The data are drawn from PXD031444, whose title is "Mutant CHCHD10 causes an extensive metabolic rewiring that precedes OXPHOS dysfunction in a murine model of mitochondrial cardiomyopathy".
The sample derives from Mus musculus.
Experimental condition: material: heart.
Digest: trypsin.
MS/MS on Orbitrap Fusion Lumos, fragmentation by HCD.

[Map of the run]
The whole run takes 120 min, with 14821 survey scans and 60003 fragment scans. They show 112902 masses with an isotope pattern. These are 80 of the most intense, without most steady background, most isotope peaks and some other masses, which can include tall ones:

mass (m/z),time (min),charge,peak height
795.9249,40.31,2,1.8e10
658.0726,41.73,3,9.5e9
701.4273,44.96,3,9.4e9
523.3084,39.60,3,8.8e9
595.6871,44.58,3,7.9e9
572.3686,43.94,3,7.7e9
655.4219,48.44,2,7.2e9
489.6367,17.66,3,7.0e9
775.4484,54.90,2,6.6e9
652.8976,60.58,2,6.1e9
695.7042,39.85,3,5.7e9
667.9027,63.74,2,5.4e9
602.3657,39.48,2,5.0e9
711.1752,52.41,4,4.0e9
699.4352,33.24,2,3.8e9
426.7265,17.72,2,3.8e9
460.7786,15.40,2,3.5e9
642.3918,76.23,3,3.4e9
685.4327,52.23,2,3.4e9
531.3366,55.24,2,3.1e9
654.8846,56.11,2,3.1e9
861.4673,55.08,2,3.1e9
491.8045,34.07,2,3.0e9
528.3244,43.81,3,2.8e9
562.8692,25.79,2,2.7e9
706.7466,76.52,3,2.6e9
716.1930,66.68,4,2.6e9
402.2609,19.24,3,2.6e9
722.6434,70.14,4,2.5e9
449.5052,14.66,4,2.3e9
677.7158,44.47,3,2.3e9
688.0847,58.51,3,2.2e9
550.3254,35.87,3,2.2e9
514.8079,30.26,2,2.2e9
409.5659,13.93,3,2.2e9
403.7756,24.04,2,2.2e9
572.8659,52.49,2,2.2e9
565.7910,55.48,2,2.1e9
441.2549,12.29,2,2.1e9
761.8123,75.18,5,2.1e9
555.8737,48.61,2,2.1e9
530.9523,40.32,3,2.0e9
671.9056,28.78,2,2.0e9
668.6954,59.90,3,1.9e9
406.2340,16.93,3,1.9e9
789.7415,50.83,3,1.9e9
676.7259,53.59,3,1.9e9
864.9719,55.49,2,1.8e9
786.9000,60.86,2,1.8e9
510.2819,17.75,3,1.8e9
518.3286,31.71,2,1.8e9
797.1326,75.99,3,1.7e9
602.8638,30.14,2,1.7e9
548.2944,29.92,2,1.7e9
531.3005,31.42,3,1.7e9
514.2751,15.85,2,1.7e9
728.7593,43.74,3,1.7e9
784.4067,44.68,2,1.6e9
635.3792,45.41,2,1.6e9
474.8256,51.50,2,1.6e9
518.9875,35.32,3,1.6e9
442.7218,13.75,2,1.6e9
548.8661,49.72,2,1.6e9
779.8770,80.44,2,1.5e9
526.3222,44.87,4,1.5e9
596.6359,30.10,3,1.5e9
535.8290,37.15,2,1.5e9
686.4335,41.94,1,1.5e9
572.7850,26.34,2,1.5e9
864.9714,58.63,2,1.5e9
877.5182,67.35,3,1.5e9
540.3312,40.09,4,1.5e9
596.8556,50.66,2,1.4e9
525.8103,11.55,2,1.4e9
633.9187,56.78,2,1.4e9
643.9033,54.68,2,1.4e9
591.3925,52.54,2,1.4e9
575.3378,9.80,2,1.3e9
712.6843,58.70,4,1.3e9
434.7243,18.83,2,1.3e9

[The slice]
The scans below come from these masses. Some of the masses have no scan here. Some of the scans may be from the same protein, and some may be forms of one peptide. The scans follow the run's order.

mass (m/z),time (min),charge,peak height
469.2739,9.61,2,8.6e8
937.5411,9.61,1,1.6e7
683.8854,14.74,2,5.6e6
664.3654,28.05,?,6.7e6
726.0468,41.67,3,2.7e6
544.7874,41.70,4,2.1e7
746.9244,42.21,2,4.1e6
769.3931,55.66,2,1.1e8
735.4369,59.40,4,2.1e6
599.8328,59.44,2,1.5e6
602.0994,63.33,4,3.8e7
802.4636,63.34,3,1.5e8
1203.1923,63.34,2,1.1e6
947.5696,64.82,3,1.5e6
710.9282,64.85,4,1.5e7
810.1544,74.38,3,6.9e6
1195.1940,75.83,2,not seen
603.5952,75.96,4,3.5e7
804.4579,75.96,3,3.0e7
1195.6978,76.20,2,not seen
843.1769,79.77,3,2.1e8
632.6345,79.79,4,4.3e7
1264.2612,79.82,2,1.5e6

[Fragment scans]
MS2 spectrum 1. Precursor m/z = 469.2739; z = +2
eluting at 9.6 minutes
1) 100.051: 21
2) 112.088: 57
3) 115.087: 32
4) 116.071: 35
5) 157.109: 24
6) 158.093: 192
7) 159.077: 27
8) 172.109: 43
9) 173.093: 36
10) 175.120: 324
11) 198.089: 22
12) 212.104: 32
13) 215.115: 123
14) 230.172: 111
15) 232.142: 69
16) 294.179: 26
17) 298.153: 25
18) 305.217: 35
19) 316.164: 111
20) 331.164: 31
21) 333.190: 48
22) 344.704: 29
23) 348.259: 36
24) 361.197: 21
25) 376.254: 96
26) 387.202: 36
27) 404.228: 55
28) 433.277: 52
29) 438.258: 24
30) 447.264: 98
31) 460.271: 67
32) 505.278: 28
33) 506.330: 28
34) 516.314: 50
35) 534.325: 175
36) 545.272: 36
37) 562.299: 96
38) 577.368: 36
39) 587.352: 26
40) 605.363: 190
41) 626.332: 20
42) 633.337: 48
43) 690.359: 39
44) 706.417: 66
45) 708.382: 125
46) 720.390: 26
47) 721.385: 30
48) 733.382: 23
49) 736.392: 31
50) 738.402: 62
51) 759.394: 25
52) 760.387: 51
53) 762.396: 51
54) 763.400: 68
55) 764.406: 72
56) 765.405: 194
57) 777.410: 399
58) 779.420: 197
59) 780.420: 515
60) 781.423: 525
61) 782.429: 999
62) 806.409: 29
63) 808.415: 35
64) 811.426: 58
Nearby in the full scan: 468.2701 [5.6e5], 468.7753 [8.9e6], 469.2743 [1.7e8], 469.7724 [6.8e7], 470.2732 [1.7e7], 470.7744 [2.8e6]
Best match: (+304.21)-AGTATGR (firm, 99%)
What each peak is: 175.120 y_1; 232.142 y_2; 333.190 y_3; 404.228 y_4; 505.278 y_5; 562.299 y_6; 376.254 b_1; 433.277 b_2; 534.325 b_3; 605.363 b_4; 706.417 b_5; 157.109 y_1-H2O; 158.093 y_1-NH3; 215.115 y_2-NH3; 316.164 y_3-NH3; 387.202 y_4-NH3; 545.272 y_6-NH3; 516.314 b_3-H2O; 587.352 b_4-H2O; 348.259 a_1; 506.330 a_3; 577.368 a_4; 460.271 precursor-H2O^2+; 331.164 internal-GTAT; 112.088 R-NH3 immonium; 305.217 whole tag

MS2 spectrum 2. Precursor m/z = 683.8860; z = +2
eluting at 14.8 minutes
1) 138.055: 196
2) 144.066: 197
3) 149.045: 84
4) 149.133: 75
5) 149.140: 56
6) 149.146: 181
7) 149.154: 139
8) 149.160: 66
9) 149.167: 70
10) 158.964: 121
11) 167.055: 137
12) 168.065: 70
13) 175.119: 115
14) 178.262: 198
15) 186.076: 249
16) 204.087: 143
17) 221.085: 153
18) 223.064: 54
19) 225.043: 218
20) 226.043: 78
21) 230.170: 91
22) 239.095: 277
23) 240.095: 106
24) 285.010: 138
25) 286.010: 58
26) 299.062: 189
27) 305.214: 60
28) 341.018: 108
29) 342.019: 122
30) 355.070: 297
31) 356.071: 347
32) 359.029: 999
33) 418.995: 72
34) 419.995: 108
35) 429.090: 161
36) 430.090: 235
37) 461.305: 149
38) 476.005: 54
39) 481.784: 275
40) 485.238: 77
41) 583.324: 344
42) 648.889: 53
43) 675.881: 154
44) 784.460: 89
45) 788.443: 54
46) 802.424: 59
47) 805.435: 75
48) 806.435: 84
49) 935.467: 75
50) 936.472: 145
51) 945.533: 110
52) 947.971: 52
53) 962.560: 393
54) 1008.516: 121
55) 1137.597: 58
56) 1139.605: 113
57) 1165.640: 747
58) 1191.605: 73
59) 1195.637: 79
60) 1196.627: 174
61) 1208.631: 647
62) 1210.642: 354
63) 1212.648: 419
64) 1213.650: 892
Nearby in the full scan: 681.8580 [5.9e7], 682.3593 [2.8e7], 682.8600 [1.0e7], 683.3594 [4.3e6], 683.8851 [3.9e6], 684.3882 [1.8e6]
Best match: (+42.01)-AGRSAVSASSK(+304.21) (tentative, 60%)
What each peak is: 485.238 b_5; 305.214 whole tag

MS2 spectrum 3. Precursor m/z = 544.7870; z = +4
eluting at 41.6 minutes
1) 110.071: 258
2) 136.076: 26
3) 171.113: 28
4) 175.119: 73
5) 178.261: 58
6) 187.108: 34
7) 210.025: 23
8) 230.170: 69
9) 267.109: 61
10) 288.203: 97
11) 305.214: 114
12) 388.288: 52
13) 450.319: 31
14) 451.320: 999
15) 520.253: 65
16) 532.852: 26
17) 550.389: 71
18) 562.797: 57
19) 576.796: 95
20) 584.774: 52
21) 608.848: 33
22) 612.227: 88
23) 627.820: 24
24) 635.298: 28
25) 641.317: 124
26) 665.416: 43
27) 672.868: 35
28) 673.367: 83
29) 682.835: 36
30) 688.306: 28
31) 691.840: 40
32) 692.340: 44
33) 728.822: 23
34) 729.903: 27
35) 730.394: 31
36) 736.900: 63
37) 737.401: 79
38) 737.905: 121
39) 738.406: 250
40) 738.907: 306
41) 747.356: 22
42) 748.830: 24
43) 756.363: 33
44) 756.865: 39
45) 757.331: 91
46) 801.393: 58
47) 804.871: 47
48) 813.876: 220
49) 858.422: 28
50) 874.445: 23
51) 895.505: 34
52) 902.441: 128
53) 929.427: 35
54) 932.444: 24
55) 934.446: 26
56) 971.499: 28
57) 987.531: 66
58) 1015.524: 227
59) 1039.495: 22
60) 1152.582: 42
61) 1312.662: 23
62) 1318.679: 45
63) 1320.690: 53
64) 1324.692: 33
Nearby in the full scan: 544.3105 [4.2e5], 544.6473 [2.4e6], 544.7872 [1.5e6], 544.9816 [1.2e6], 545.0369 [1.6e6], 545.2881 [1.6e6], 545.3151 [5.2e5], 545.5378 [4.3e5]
Best match: LGLMRDDTLHETEDVK(+304.21) (firm, 99%)
What each peak is: 451.320 y_1; 550.389 y_2; 665.416 y_3; 895.505 y_5; 171.113 b_2; 801.393 b_7; 902.441 b_8; 1015.524 b_9; 1152.582 b_10; 576.796 b_10^2+; 641.317 b_11^2+; 691.840 b_12^2+; 756.363 b_13^2+; 813.876 b_14^2+; 682.835 b_12-H2O^2+; 747.356 b_13-H2O^2+; 804.871 b_14-H2O^2+; 874.445 a_8; 987.531 a_9; 267.109 internal-HE; 110.071 H immonium; 305.214 whole tag; 692.340 b_12^2+ isotope; 756.865 b_13^2+ isotope

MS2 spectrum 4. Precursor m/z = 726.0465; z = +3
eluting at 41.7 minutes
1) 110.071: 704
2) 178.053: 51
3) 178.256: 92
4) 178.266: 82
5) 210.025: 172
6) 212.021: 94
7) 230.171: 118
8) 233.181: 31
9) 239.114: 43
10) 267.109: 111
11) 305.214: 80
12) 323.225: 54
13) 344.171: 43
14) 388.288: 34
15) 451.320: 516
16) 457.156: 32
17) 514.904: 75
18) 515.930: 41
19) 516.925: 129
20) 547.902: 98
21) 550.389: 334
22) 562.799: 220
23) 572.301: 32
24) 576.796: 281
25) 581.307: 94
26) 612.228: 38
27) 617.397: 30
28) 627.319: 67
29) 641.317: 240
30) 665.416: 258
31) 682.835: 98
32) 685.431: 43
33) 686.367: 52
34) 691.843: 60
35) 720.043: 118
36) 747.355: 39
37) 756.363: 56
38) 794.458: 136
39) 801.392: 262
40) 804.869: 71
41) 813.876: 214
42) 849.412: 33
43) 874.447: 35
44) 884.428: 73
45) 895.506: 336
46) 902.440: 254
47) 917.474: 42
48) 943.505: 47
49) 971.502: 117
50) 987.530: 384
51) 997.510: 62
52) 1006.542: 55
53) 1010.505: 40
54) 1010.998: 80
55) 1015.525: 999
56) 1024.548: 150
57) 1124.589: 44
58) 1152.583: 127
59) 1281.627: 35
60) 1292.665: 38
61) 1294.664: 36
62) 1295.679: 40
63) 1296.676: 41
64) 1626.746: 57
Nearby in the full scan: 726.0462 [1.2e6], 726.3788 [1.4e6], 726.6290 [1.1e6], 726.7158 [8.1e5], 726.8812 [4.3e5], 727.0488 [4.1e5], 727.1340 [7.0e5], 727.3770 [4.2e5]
Same neutral mass as scan 3, at another charge and at about the same time. Shared peaks include scan 3's b_11^2+, b_12^2+, b_13^2+, b_14^2+, y_1, y_2, y_3 and y_5.
Best match: LGLMRDDTLHETEDVK(+304.21) (firm, 99%)
What each peak is: 451.320 y_1; 550.389 y_2; 665.416 y_3; 794.458 y_4; 895.506 y_5; 1024.548 y_6; 581.307 y_7^2+; 686.367 b_6; 801.392 b_7; 902.440 b_8; 1015.525 b_9; 1152.583 b_10; 576.796 b_10^2+; 1281.627 b_11; 641.317 b_11^2+; 691.843 b_12^2+; 756.363 b_13^2+; 1626.746 b_14; 813.876 b_14^2+; 1006.542 y_6-H2O; 572.301 y_7-H2O^2+; 884.428 b_8-H2O; 997.510 b_9-H2O; 682.835 b_12-H2O^2+; 747.355 b_13-H2O^2+; 804.869 b_14-H2O^2+; 874.447 a_8; 987.530 a_9; 1124.589 a_10; 720.043 precursor-H2O^3+; 239.114 internal-HE-CO; 267.109 internal-HE; 110.071 H immonium; 305.214 whole tag

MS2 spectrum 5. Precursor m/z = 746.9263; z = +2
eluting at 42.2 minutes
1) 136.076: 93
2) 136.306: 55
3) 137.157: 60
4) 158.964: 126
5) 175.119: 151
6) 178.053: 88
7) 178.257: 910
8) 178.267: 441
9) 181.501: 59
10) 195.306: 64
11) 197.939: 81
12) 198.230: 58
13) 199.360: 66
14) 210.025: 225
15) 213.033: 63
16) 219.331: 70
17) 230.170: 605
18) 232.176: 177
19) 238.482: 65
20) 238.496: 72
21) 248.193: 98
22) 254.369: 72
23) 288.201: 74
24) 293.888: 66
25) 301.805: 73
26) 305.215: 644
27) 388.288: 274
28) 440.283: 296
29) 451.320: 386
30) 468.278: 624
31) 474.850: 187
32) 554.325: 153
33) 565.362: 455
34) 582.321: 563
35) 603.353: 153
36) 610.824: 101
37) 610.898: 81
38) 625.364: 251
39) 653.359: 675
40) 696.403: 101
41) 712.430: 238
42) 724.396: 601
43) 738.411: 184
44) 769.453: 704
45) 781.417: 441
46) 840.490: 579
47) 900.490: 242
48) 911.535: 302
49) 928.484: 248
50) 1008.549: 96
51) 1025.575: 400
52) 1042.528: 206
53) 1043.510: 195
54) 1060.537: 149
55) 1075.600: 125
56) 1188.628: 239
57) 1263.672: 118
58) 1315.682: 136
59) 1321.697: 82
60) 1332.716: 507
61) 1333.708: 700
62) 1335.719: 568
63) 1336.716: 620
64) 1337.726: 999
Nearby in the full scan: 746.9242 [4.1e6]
Best match: (+304.21)-YNAAGFNK(+304.21) (firm, 99%)
What each peak is: 451.320 y_1; 565.362 y_2; 712.430 y_3; 769.453 y_4; 840.490 y_5; 911.535 y_6; 1025.575 y_7; 468.278 b_1; 582.321 b_2; 653.359 b_3; 724.396 b_4; 781.417 b_5; 928.484 b_6; 1042.528 b_7; 1008.549 y_7-NH3; 440.283 a_1; 554.325 a_2; 625.364 a_3; 696.403 a_4; 900.490 a_6; 738.411 precursor-NH3^2+; 136.076 Y immonium; 305.215 whole tag

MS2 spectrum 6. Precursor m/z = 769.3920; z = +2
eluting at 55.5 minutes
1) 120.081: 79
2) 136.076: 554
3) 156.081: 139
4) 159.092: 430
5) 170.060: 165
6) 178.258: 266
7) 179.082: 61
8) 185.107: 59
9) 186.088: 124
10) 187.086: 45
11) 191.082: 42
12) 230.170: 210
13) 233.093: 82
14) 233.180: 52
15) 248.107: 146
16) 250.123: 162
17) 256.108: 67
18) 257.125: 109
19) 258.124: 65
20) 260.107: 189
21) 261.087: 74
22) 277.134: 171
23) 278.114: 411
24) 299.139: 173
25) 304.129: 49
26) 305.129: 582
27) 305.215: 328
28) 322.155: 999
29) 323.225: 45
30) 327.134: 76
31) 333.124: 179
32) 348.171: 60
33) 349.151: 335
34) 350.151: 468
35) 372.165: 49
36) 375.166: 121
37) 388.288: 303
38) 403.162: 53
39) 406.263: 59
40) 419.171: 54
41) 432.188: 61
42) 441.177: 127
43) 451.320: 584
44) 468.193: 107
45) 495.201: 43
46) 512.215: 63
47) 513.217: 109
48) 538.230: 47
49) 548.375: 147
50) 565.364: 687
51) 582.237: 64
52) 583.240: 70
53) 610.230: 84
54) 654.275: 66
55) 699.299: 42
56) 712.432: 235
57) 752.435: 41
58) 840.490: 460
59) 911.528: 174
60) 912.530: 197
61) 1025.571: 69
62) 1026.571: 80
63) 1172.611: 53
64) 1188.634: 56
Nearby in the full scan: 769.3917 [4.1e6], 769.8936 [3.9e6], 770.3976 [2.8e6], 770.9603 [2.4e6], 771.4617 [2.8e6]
Against scan 5, this peptide measures about 44.93 Da heavier. Shared peaks include scan 5's y_1, y_2, y_3, y_5, y_6 and y_7. Moved by the same mass: scan 5's b_1 to 513.217 (b_3 here).
Best match: WYYNAAGFNK(+304.21) (firm, 99%)
What each peak is: 451.320 y_1; 565.364 y_2; 712.432 y_3; 840.490 y_5; 911.528 y_6; 1025.571 y_7; 1188.634 y_8; 350.151 b_2; 513.217 b_3; 495.201 b_3-H2O; 610.230 b_4-NH3; 322.155 a_2; 186.088 internal-NA; 257.125 internal-NAA; 278.114 internal-YN; 299.139 internal-YY-CO; 327.134 internal-YY; 349.151 internal-YNA; 441.177 internal-YYN; 512.215 internal-YYNA; 120.081 F immonium; 136.076 Y immonium; 159.092 W immonium; 305.215 whole tag; 912.530 y_6 isotope; 1026.571 y_7 isotope

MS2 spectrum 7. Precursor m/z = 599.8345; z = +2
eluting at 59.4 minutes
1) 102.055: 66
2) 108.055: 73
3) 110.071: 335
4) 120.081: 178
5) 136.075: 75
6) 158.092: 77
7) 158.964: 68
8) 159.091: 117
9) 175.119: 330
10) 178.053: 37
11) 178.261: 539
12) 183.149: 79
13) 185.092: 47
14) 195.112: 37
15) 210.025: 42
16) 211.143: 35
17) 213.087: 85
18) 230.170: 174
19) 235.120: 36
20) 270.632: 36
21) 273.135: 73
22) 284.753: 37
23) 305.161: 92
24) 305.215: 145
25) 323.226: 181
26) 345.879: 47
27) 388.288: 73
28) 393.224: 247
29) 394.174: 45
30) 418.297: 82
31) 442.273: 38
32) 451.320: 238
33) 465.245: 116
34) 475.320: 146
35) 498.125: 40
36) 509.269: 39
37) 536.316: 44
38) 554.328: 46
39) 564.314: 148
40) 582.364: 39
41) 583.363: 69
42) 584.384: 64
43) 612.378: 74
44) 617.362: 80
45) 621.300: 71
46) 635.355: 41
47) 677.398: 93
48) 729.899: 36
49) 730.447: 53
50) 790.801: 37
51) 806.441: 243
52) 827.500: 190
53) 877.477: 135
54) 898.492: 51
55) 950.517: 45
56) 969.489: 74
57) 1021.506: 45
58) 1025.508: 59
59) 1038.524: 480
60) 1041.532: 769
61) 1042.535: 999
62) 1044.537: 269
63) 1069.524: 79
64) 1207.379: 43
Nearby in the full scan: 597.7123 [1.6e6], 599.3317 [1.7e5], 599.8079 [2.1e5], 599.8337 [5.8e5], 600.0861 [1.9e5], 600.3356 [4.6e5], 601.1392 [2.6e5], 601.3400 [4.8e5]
Best match: (+304.21)-C(+57.02)VLEAFR (firm, 98%)
What each peak is: 175.119 y_1; 393.224 y_3; 635.355 y_5; 465.245 b_1; 564.314 b_2; 677.398 b_3; 806.441 b_4; 877.477 b_5; 158.092 y_1-NH3; 305.161 y_2-NH3; 536.316 a_2; 102.055 E immonium; 120.081 F immonium; 305.215 whole tag

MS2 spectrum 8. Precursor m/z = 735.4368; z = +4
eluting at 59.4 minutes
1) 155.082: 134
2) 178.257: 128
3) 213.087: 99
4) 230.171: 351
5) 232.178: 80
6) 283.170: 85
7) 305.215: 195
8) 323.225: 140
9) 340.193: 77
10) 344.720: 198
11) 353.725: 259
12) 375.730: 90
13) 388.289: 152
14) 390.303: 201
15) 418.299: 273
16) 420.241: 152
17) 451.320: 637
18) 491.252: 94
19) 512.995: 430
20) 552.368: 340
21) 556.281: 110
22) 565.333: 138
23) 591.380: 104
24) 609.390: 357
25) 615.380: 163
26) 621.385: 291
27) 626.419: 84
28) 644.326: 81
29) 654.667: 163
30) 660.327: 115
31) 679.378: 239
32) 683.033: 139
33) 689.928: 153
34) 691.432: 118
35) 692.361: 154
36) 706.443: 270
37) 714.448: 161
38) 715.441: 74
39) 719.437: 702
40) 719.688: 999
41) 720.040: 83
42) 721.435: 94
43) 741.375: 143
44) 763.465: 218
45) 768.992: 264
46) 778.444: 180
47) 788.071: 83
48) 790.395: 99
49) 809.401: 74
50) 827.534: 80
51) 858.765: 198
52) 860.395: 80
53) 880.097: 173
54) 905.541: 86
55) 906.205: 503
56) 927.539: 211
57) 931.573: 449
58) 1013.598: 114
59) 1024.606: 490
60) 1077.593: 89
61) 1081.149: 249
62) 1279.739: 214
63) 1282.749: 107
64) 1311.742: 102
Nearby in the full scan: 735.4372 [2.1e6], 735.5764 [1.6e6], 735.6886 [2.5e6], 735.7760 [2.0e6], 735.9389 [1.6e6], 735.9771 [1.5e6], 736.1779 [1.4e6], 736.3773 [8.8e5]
Best match: (+304.21)-IM(+15.99)NVIGEPIDERGPIK(+304.21)TK(+304.21) (firm, 99%)
What each peak is: 451.320 y_1; 552.368 y_2; 626.419 y_6^2+; 768.992 y_8^2+; 512.995 y_8^3+; 931.573 y_11^2+; 621.385 y_11^3+; 1024.606 y_13^2+; 1081.149 y_14^2+; 418.299 b_1; 565.333 b_2; 679.378 b_3; 778.444 b_4; 1077.593 b_7; 615.380 b_3-CH4SO; 714.448 b_4-CH4SO; 827.534 b_5-CH4SO; 1013.598 b_7-CH4SO; 390.303 a_1; 719.437 precursor-CH4SO^4+; 305.215 whole tag; 719.688 precursor-CH4SO^4+ isotope

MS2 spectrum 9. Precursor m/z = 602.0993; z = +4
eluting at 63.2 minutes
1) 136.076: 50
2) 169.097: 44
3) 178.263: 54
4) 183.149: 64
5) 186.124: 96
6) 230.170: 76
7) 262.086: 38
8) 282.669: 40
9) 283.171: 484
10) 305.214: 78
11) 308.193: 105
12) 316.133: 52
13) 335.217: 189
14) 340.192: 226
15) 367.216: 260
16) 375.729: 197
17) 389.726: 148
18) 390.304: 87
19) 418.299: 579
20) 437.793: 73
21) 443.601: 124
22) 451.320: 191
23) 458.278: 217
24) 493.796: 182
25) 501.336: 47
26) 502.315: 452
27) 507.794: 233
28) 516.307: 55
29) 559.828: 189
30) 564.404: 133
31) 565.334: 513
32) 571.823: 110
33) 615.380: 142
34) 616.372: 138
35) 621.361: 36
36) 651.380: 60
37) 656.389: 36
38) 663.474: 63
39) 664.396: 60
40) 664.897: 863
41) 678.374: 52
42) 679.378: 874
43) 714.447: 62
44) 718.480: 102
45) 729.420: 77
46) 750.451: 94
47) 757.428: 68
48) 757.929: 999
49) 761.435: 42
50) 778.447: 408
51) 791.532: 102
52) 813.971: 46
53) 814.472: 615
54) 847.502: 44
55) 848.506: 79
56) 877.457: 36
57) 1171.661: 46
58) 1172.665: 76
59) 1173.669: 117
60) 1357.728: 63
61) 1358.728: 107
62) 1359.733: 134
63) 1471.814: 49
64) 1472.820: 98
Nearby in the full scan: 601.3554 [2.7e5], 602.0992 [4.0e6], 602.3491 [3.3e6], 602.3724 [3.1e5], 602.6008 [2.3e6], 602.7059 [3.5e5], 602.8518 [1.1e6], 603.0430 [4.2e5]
Against scan 8, this peptide measures about 533.35 Da lighter. Recurring here: scan 8's b_1, b_2, b_3, b_4 and y_1. Moved by the same mass, divided by the ion's charge: scan 8's y_8^2+ to 502.315 (y_6^2+ here), y_8^3+ to 335.217 (y_6^3+ here), y_11^2+ to 664.897 (y_9^2+ here), y_11^3+ to 443.601 (y_9^3+ here), y_13^2+ to 757.929 (y_11^2+ here).
Best match: (+304.21)-IM(+15.99)NVIGEPIDERGPIK(+304.21) (firm, 99%)
What each peak is: 451.320 y_1; 564.404 y_2; 718.480 y_4; 437.793 y_5^2+; 502.315 y_6^2+; 335.217 y_6^3+; 559.828 y_7^2+; 616.372 y_8^2+; 664.897 y_9^2+; 443.601 y_9^3+; 729.420 y_10^2+; 757.929 y_11^2+; 814.472 y_12^2+; 418.299 b_1; 565.334 b_2; 679.378 b_3; 778.447 b_4; 656.389 y_9-NH3^2+; 501.336 b_2-CH4SO; 615.380 b_3-CH4SO; 714.447 b_4-CH4SO; 390.304 a_1; 651.380 a_3; 750.451 a_4; 262.086 internal-M(+15.99)N; 305.214 whole tag

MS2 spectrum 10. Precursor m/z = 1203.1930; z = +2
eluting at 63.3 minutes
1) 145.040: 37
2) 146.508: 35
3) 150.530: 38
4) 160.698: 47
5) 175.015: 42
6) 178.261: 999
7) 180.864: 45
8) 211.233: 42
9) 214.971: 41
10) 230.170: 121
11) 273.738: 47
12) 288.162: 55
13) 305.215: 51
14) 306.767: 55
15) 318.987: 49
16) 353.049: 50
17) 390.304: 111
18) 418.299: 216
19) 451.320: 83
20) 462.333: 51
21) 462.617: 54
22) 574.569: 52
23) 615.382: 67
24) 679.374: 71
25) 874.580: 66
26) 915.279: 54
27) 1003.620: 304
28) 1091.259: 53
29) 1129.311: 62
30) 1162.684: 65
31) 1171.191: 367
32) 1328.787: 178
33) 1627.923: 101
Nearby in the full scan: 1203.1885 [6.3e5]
Same neutral mass as scan 9, at another charge and at about the same time. The peaks in common include that scan's b_1, b_3 and y_1.
Best match: (+304.21)-IM(+15.99)NVIGEPIDERGPIK(+304.21) (good, 90%)
What each peak is: 451.320 y_1; 874.580 y_5; 1003.620 y_6; 1328.787 y_9; 1627.923 y_12; 418.299 b_1; 679.374 b_3; 615.382 b_3-CH4SO; 390.304 a_1; 1171.191 precursor-CH4SO^2+; 305.215 whole tag

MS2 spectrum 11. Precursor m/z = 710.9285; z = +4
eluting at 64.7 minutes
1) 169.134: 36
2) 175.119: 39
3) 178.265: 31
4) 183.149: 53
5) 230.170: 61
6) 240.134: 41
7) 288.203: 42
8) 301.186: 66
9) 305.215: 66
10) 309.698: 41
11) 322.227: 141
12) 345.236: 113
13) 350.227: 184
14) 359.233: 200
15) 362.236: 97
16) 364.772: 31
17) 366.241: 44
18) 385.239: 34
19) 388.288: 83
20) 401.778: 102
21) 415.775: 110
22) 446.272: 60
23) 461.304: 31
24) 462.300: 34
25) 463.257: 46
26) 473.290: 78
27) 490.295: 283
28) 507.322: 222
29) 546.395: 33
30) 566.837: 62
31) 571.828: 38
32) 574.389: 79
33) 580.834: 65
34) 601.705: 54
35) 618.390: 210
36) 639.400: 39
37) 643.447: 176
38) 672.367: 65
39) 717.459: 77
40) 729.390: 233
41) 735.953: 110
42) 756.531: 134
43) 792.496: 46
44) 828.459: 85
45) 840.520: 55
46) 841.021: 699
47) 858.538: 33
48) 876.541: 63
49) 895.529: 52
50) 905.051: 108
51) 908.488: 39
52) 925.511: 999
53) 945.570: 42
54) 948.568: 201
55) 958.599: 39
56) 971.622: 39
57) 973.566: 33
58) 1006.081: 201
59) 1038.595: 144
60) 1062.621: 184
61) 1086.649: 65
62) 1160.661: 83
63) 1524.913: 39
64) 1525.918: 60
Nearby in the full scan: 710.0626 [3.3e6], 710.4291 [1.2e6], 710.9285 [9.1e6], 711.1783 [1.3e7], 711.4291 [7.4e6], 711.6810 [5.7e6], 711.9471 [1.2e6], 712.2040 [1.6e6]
Best match: GQK(+304.21)VLDSGAPIK(+304.21)IPVGPETLGR (firm, 99%)
What each peak is: 175.119 y_1; 446.272 y_4; 672.367 y_6; 729.390 y_7; 828.459 y_8; 925.511 y_9; 463.257 y_9^2+; 1038.595 y_10; 735.953 y_11^2+; 792.496 y_12^2+; 841.021 y_13^2+; 876.541 y_14^2+; 905.051 y_15^2+; 948.568 y_16^2+; 1006.081 y_17^2+; 1062.621 y_18^2+; 618.390 b_3; 309.698 b_3^2+; 717.459 b_4; 359.233 b_4^2+; 415.775 b_5^2+; 945.570 b_6; 473.290 b_6^2+; 1160.661 b_9; 580.834 b_9^2+; 601.705 b_12^3+; 958.599 b_13^2+; 639.400 b_13^3+; 908.488 y_9-NH3; 301.186 b_3-NH3^2+; 350.227 b_4-H2O^2+; 571.828 b_9-H2O^2+; 546.395 internal-IK(+304.21); 643.447 internal-PIK(+304.21); 756.531 internal-PIK(+304.21)I; 305.215 whole tag

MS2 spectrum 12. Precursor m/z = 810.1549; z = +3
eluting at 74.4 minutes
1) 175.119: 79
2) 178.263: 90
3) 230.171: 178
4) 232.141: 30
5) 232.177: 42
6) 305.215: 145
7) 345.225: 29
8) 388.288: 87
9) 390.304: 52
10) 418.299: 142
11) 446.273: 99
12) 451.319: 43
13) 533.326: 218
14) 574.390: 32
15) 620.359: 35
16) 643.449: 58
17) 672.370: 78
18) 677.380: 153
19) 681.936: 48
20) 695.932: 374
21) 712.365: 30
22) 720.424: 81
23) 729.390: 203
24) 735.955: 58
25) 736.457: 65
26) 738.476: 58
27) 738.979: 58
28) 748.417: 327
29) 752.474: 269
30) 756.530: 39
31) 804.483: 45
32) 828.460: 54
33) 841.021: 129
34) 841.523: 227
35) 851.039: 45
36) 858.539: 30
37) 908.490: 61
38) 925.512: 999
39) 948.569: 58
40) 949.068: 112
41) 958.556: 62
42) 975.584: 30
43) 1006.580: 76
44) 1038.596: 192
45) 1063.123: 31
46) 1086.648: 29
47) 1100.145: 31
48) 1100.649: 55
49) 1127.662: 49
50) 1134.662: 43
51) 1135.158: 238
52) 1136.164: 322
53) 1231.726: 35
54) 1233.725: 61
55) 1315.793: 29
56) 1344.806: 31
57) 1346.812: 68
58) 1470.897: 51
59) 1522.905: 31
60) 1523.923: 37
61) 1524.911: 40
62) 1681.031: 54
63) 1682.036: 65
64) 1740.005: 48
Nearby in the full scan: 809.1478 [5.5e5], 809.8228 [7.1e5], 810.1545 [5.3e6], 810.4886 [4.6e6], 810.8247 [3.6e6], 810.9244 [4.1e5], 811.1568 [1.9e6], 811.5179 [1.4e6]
Relative to scan 11, the neutral mass is about 412.24 Da lighter. Shared peaks include that scan's y_6, y_7, y_8, y_9, y_10, y_11^2+, y_13^2+ and y_16^2+. Shifted by that mass, divided by the ion's charge: that scan's b_6 to 533.326 (b_2 here), b_9 to 748.417 (b_5 here), b_13^2+ to 752.474 (b_9^2+ here).
Best match: (+304.21)-LDSGAPIK(+304.21)IPVGPETLGR (firm, 99%)
What each peak is: 175.119 y_1; 232.141 y_2; 345.225 y_3; 446.273 y_4; 672.370 y_6; 729.390 y_7; 828.460 y_8; 925.512 y_9; 1038.596 y_10; 1470.897 y_11; 735.955 y_11^2+; 1681.031 y_13; 841.021 y_13^2+; 948.569 y_16^2+; 418.299 b_1; 533.326 b_2; 620.359 b_3; 677.380 b_4; 748.417 b_5; 958.556 b_7; 695.932 b_8^2+; 752.474 b_9^2+; 1127.662 b_17^2+; 712.365 y_7-NH3; 908.490 y_9-NH3; 841.523 b_11-H2O^2+; 390.304 a_1; 720.424 a_5; 804.483 precursor-NH3^3+; 643.449 internal-PIK(+304.21); 756.530 internal-PIK(+304.21)I; 305.215 whole tag; 736.457 y_11^2+ isotope; 949.068 y_16^2+ isotope; 1682.036 y_13 isotope

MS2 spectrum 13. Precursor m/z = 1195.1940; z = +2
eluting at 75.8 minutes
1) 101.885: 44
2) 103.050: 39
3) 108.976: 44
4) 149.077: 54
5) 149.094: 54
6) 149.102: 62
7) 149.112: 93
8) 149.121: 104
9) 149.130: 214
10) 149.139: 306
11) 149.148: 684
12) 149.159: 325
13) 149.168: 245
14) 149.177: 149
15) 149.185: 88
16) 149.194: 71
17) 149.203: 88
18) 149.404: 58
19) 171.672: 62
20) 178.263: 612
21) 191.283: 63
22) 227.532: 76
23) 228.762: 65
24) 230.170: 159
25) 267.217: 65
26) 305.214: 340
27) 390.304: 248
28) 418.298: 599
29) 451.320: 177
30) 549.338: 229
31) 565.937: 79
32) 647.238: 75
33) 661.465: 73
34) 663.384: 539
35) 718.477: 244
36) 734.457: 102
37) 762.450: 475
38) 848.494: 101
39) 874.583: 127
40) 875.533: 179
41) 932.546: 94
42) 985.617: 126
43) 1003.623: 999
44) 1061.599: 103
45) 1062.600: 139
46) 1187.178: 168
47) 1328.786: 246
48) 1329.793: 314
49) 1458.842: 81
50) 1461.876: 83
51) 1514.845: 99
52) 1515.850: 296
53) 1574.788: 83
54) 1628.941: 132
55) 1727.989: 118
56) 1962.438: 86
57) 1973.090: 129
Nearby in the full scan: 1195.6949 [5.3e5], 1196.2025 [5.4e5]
Against scan 9, this peptide measures about 15.99 Da lighter. The peaks in common include scan 9's b_1, y_1 and y_4. Moved by the same mass: that scan's b_2 to 549.338, b_3 to 663.384, b_4 to 762.450.
Best match: (+304.21)-IMNVIGEPIDERGPIK(+304.21) (firm, 99%)
What each peak is: 451.320 y_1; 718.477 y_4; 874.583 y_5; 1003.623 y_6; 1328.786 y_9; 1514.845 y_11; 418.298 b_1; 549.338 b_2; 663.384 b_3; 762.450 b_4; 875.533 b_5; 1061.599 b_7; 985.617 y_6-H2O; 390.304 a_1; 734.457 a_4; 305.214 whole tag; 1329.793 y_9 isotope

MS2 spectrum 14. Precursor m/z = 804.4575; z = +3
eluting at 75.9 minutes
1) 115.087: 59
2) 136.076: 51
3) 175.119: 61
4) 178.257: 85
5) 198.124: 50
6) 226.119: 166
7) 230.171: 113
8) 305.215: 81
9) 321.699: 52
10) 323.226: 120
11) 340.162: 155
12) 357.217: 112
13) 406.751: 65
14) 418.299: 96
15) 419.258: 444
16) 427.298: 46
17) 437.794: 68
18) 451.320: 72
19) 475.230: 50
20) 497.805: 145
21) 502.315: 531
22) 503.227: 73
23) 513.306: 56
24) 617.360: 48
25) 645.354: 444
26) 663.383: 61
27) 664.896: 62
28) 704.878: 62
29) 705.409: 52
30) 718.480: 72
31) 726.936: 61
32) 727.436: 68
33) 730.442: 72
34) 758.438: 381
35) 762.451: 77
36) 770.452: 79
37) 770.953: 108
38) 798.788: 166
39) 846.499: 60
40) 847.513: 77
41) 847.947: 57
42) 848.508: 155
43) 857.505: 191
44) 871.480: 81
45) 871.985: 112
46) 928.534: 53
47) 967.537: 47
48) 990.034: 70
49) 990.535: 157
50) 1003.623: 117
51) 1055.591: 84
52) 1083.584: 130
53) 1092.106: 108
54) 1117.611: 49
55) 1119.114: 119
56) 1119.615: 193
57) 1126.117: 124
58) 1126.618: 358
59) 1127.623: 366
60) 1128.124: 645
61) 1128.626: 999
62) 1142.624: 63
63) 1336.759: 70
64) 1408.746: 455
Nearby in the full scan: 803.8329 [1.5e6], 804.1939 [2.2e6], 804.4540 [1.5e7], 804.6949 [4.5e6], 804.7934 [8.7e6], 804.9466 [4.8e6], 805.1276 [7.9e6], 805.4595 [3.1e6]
Compared with scan 13, the neutral mass is about 21.98 Da heavier. The peaks in common include scan 13's b_1, b_3, b_4, y_1, y_4 and y_6. Moved by the same mass: that scan's b_7 to 1083.584.
Best match: (+304.21)-IMNVIGEPIDERGPIK(+304.21), carrying a sodium ion in place of a proton (+21.982 Da) at an undetermined site (good, 90%)
What each peak is: 451.320 y_1; 718.480 y_4; 437.794 y_5^2+; 1003.623 y_6; 502.315 y_6^2+; 664.896 y_9^2+; 418.299 b_1; 663.383 b_3; 762.451 b_4; 1083.584 b_7; 1408.746 b_10; 1055.591 a_7; 798.788 precursor-NH3^3+; 305.215 whole tag

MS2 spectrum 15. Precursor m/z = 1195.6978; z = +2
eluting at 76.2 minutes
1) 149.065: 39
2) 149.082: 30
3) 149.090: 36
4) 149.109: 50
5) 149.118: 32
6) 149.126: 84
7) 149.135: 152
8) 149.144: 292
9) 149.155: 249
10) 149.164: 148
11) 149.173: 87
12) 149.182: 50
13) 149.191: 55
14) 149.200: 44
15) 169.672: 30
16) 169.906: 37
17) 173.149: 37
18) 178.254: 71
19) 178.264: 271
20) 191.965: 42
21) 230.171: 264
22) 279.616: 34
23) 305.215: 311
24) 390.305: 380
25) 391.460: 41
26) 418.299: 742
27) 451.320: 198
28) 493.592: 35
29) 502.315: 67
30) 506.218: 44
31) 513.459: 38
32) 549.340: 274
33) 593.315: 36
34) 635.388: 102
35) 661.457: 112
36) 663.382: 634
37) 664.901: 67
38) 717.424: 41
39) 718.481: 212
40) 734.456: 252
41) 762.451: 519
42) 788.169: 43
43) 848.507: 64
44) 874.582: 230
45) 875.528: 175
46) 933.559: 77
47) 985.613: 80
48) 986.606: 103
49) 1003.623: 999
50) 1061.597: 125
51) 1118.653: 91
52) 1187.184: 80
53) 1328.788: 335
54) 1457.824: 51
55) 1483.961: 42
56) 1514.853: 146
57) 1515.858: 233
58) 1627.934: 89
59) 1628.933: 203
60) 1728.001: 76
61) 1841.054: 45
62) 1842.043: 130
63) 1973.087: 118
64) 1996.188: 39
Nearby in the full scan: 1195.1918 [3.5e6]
Best match: (+304.21)-IMNVIGEPIDERGPIK(+304.21) with an M+1 precursor (firm, 99%)
What each peak is: 451.320 y_1; 661.457 y_3; 718.481 y_4; 874.582 y_5; 1003.623 y_6; 1118.653 y_7; 1328.788 y_9; 664.901 y_9^2+; 1457.824 y_10; 1514.853 y_11; 1627.934 y_12; 1841.054 y_14; 418.299 b_1; 549.340 b_2; 663.382 b_3; 762.451 b_4; 875.528 b_5; 1061.597 b_7; 985.613 y_6-H2O; 986.606 y_6-NH3; 390.305 a_1; 635.388 a_3; 734.456 a_4; 305.215 whole tag; 1515.858 y_11 isotope; 1628.933 y_12 isotope; 1842.043 y_14 isotope

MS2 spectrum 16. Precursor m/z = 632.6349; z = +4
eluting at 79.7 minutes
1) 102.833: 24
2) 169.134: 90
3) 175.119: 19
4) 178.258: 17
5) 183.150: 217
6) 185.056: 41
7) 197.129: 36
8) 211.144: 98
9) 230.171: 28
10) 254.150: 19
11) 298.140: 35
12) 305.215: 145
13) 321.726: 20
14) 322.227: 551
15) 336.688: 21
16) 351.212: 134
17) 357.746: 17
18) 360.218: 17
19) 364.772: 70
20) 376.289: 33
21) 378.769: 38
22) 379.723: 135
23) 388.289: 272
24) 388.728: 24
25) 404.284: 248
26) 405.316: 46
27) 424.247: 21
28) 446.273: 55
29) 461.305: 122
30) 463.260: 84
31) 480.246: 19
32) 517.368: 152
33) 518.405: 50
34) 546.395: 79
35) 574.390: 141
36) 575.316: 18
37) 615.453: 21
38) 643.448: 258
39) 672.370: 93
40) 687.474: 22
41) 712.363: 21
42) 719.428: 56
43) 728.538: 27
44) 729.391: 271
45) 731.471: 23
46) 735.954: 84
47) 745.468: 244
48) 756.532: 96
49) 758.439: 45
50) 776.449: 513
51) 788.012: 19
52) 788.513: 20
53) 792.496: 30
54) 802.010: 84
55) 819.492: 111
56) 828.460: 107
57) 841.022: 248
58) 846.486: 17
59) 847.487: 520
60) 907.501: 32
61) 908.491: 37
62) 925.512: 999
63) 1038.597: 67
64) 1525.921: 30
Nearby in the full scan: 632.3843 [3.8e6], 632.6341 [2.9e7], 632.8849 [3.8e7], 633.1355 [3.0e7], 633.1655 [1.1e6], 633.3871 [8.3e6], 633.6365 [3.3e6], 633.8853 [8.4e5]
Relative to scan 12, this peptide measures about 99.07 Da heavier. Recurring here: scan 12's y_4, y_6, y_7, y_8, y_9, y_10, y_11^2+ and y_13^2+. Shifted by that mass, divided by the ion's charge: scan 12's b_1 to 517.368 (b_2 here), b_3 to 719.428 (b_4 here), b_4 to 776.449 (b_5 here), b_5 to 847.487 (b_6 here), b_8^2+ to 745.468 (b_9^2+ here).
Best match: (+304.21)-VLDSGAPIK(+304.21)IPVGPETLGR (firm, 99%)
What each peak is: 175.119 y_1; 446.273 y_4; 575.316 y_5; 672.370 y_6; 336.688 y_6^2+; 729.391 y_7; 828.460 y_8; 925.512 y_9; 463.260 y_9^2+; 1038.597 y_10; 735.954 y_11^2+; 792.496 y_12^2+; 841.022 y_13^2+; 404.284 b_1; 517.368 b_2; 719.428 b_4; 776.449 b_5; 847.487 b_6; 745.468 b_9^2+; 802.010 b_10^2+; 712.363 y_7-NH3; 907.501 y_9-H2O; 908.491 y_9-NH3; 758.439 b_5-H2O; 376.289 a_1; 819.492 a_6; 169.134 internal-PV-CO; 183.150 internal-PI-CO; 197.129 internal-PV; 211.144 internal-PI; 254.150 internal-PVG; 480.246 internal-PVGPE; 546.395 internal-IK(+304.21); 643.448 internal-PIK(+304.21); 756.532 internal-PIK(+304.21)I; 305.215 whole tag

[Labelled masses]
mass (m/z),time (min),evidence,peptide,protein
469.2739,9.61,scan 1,(+304.21)-AGTATGR,Atp5f1b
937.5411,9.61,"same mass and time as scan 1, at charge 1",(+304.21)-AGTATGR,Atp5f1b
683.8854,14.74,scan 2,(+42.01)-AGRSAVSASSK(+304.21) (uncertain),"Uqcrb, if the peptide is right"
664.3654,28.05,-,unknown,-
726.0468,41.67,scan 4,LGLMRDDTLHETEDVK(+304.21),Uqcrb
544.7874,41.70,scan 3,LGLMRDDTLHETEDVK(+304.21),Uqcrb
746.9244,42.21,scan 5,(+304.21)-YNAAGFNK(+304.21),Uqcrb
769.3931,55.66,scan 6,WYYNAAGFNK(+304.21),Uqcrb
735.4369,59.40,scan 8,(+304.21)-IM(+15.99)NVIGEPIDERGPIK(+304.21)TK(+304.21),Atp5f1b
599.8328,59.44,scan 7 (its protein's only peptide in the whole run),(+304.21)-C(+57.02)VLEAFR,Rigi (rests on one peptide)
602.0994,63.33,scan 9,(+304.21)-IM(+15.99)NVIGEPIDERGPIK(+304.21),Atp5f1b
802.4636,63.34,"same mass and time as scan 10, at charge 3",(+304.21)-IM(+15.99)NVIGEPIDERGPIK(+304.21),Atp5f1b
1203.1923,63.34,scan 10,(+304.21)-IM(+15.99)NVIGEPIDERGPIK(+304.21),Atp5f1b
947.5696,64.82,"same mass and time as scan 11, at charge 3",GQK(+304.21)VLDSGAPIK(+304.21)IPVGPETLGR,Atp5f1b
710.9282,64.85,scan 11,GQK(+304.21)VLDSGAPIK(+304.21)IPVGPETLGR,Atp5f1b
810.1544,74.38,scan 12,(+304.21)-LDSGAPIK(+304.21)IPVGPETLGR,Atp5f1b
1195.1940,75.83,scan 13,(+304.21)-IMNVIGEPIDERGPIK(+304.21),Atp5f1b
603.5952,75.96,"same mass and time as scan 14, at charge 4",(+304.21)-IMNVIGEPIDERGPIK(+304.21) + a sodium ion in place of a proton (+21.982 Da) (site open),Atp5f1b
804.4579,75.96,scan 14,(+304.21)-IMNVIGEPIDERGPIK(+304.21) with a sodium ion in place of a proton (+21.982 Da); the site is not settled,Atp5f1b
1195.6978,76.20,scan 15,(+304.21)-IMNVIGEPIDERGPIK(+304.21) with an M+1 precursor,Atp5f1b
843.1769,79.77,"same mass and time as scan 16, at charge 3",(+304.21)-VLDSGAPIK(+304.21)IPVGPETLGR,Atp5f1b
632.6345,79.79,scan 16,(+304.21)-VLDSGAPIK(+304.21)IPVGPETLGR,Atp5f1b
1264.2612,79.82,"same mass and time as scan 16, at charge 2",(+304.21)-VLDSGAPIK(+304.21)IPVGPETLGR,Atp5f1b

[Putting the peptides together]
- Scans 1, 8, 9, 10, 11, 12, 13, 14, 15 and 16: 6 peptides of ATP synthase F(1) complex catalytic subunit beta, mitochondrial (Atp5f1b, P56480). These scans cover residues 56-62 and 122-161 of its 529 residues.
- Scans 3, 4, 5 and 6: 3 peptides of Cytochrome b-c1 complex subunit 7 (Uqcrb, Q9D855). These scans cover residues 20-45 of its 111 residues. Scan 2 may belong here too.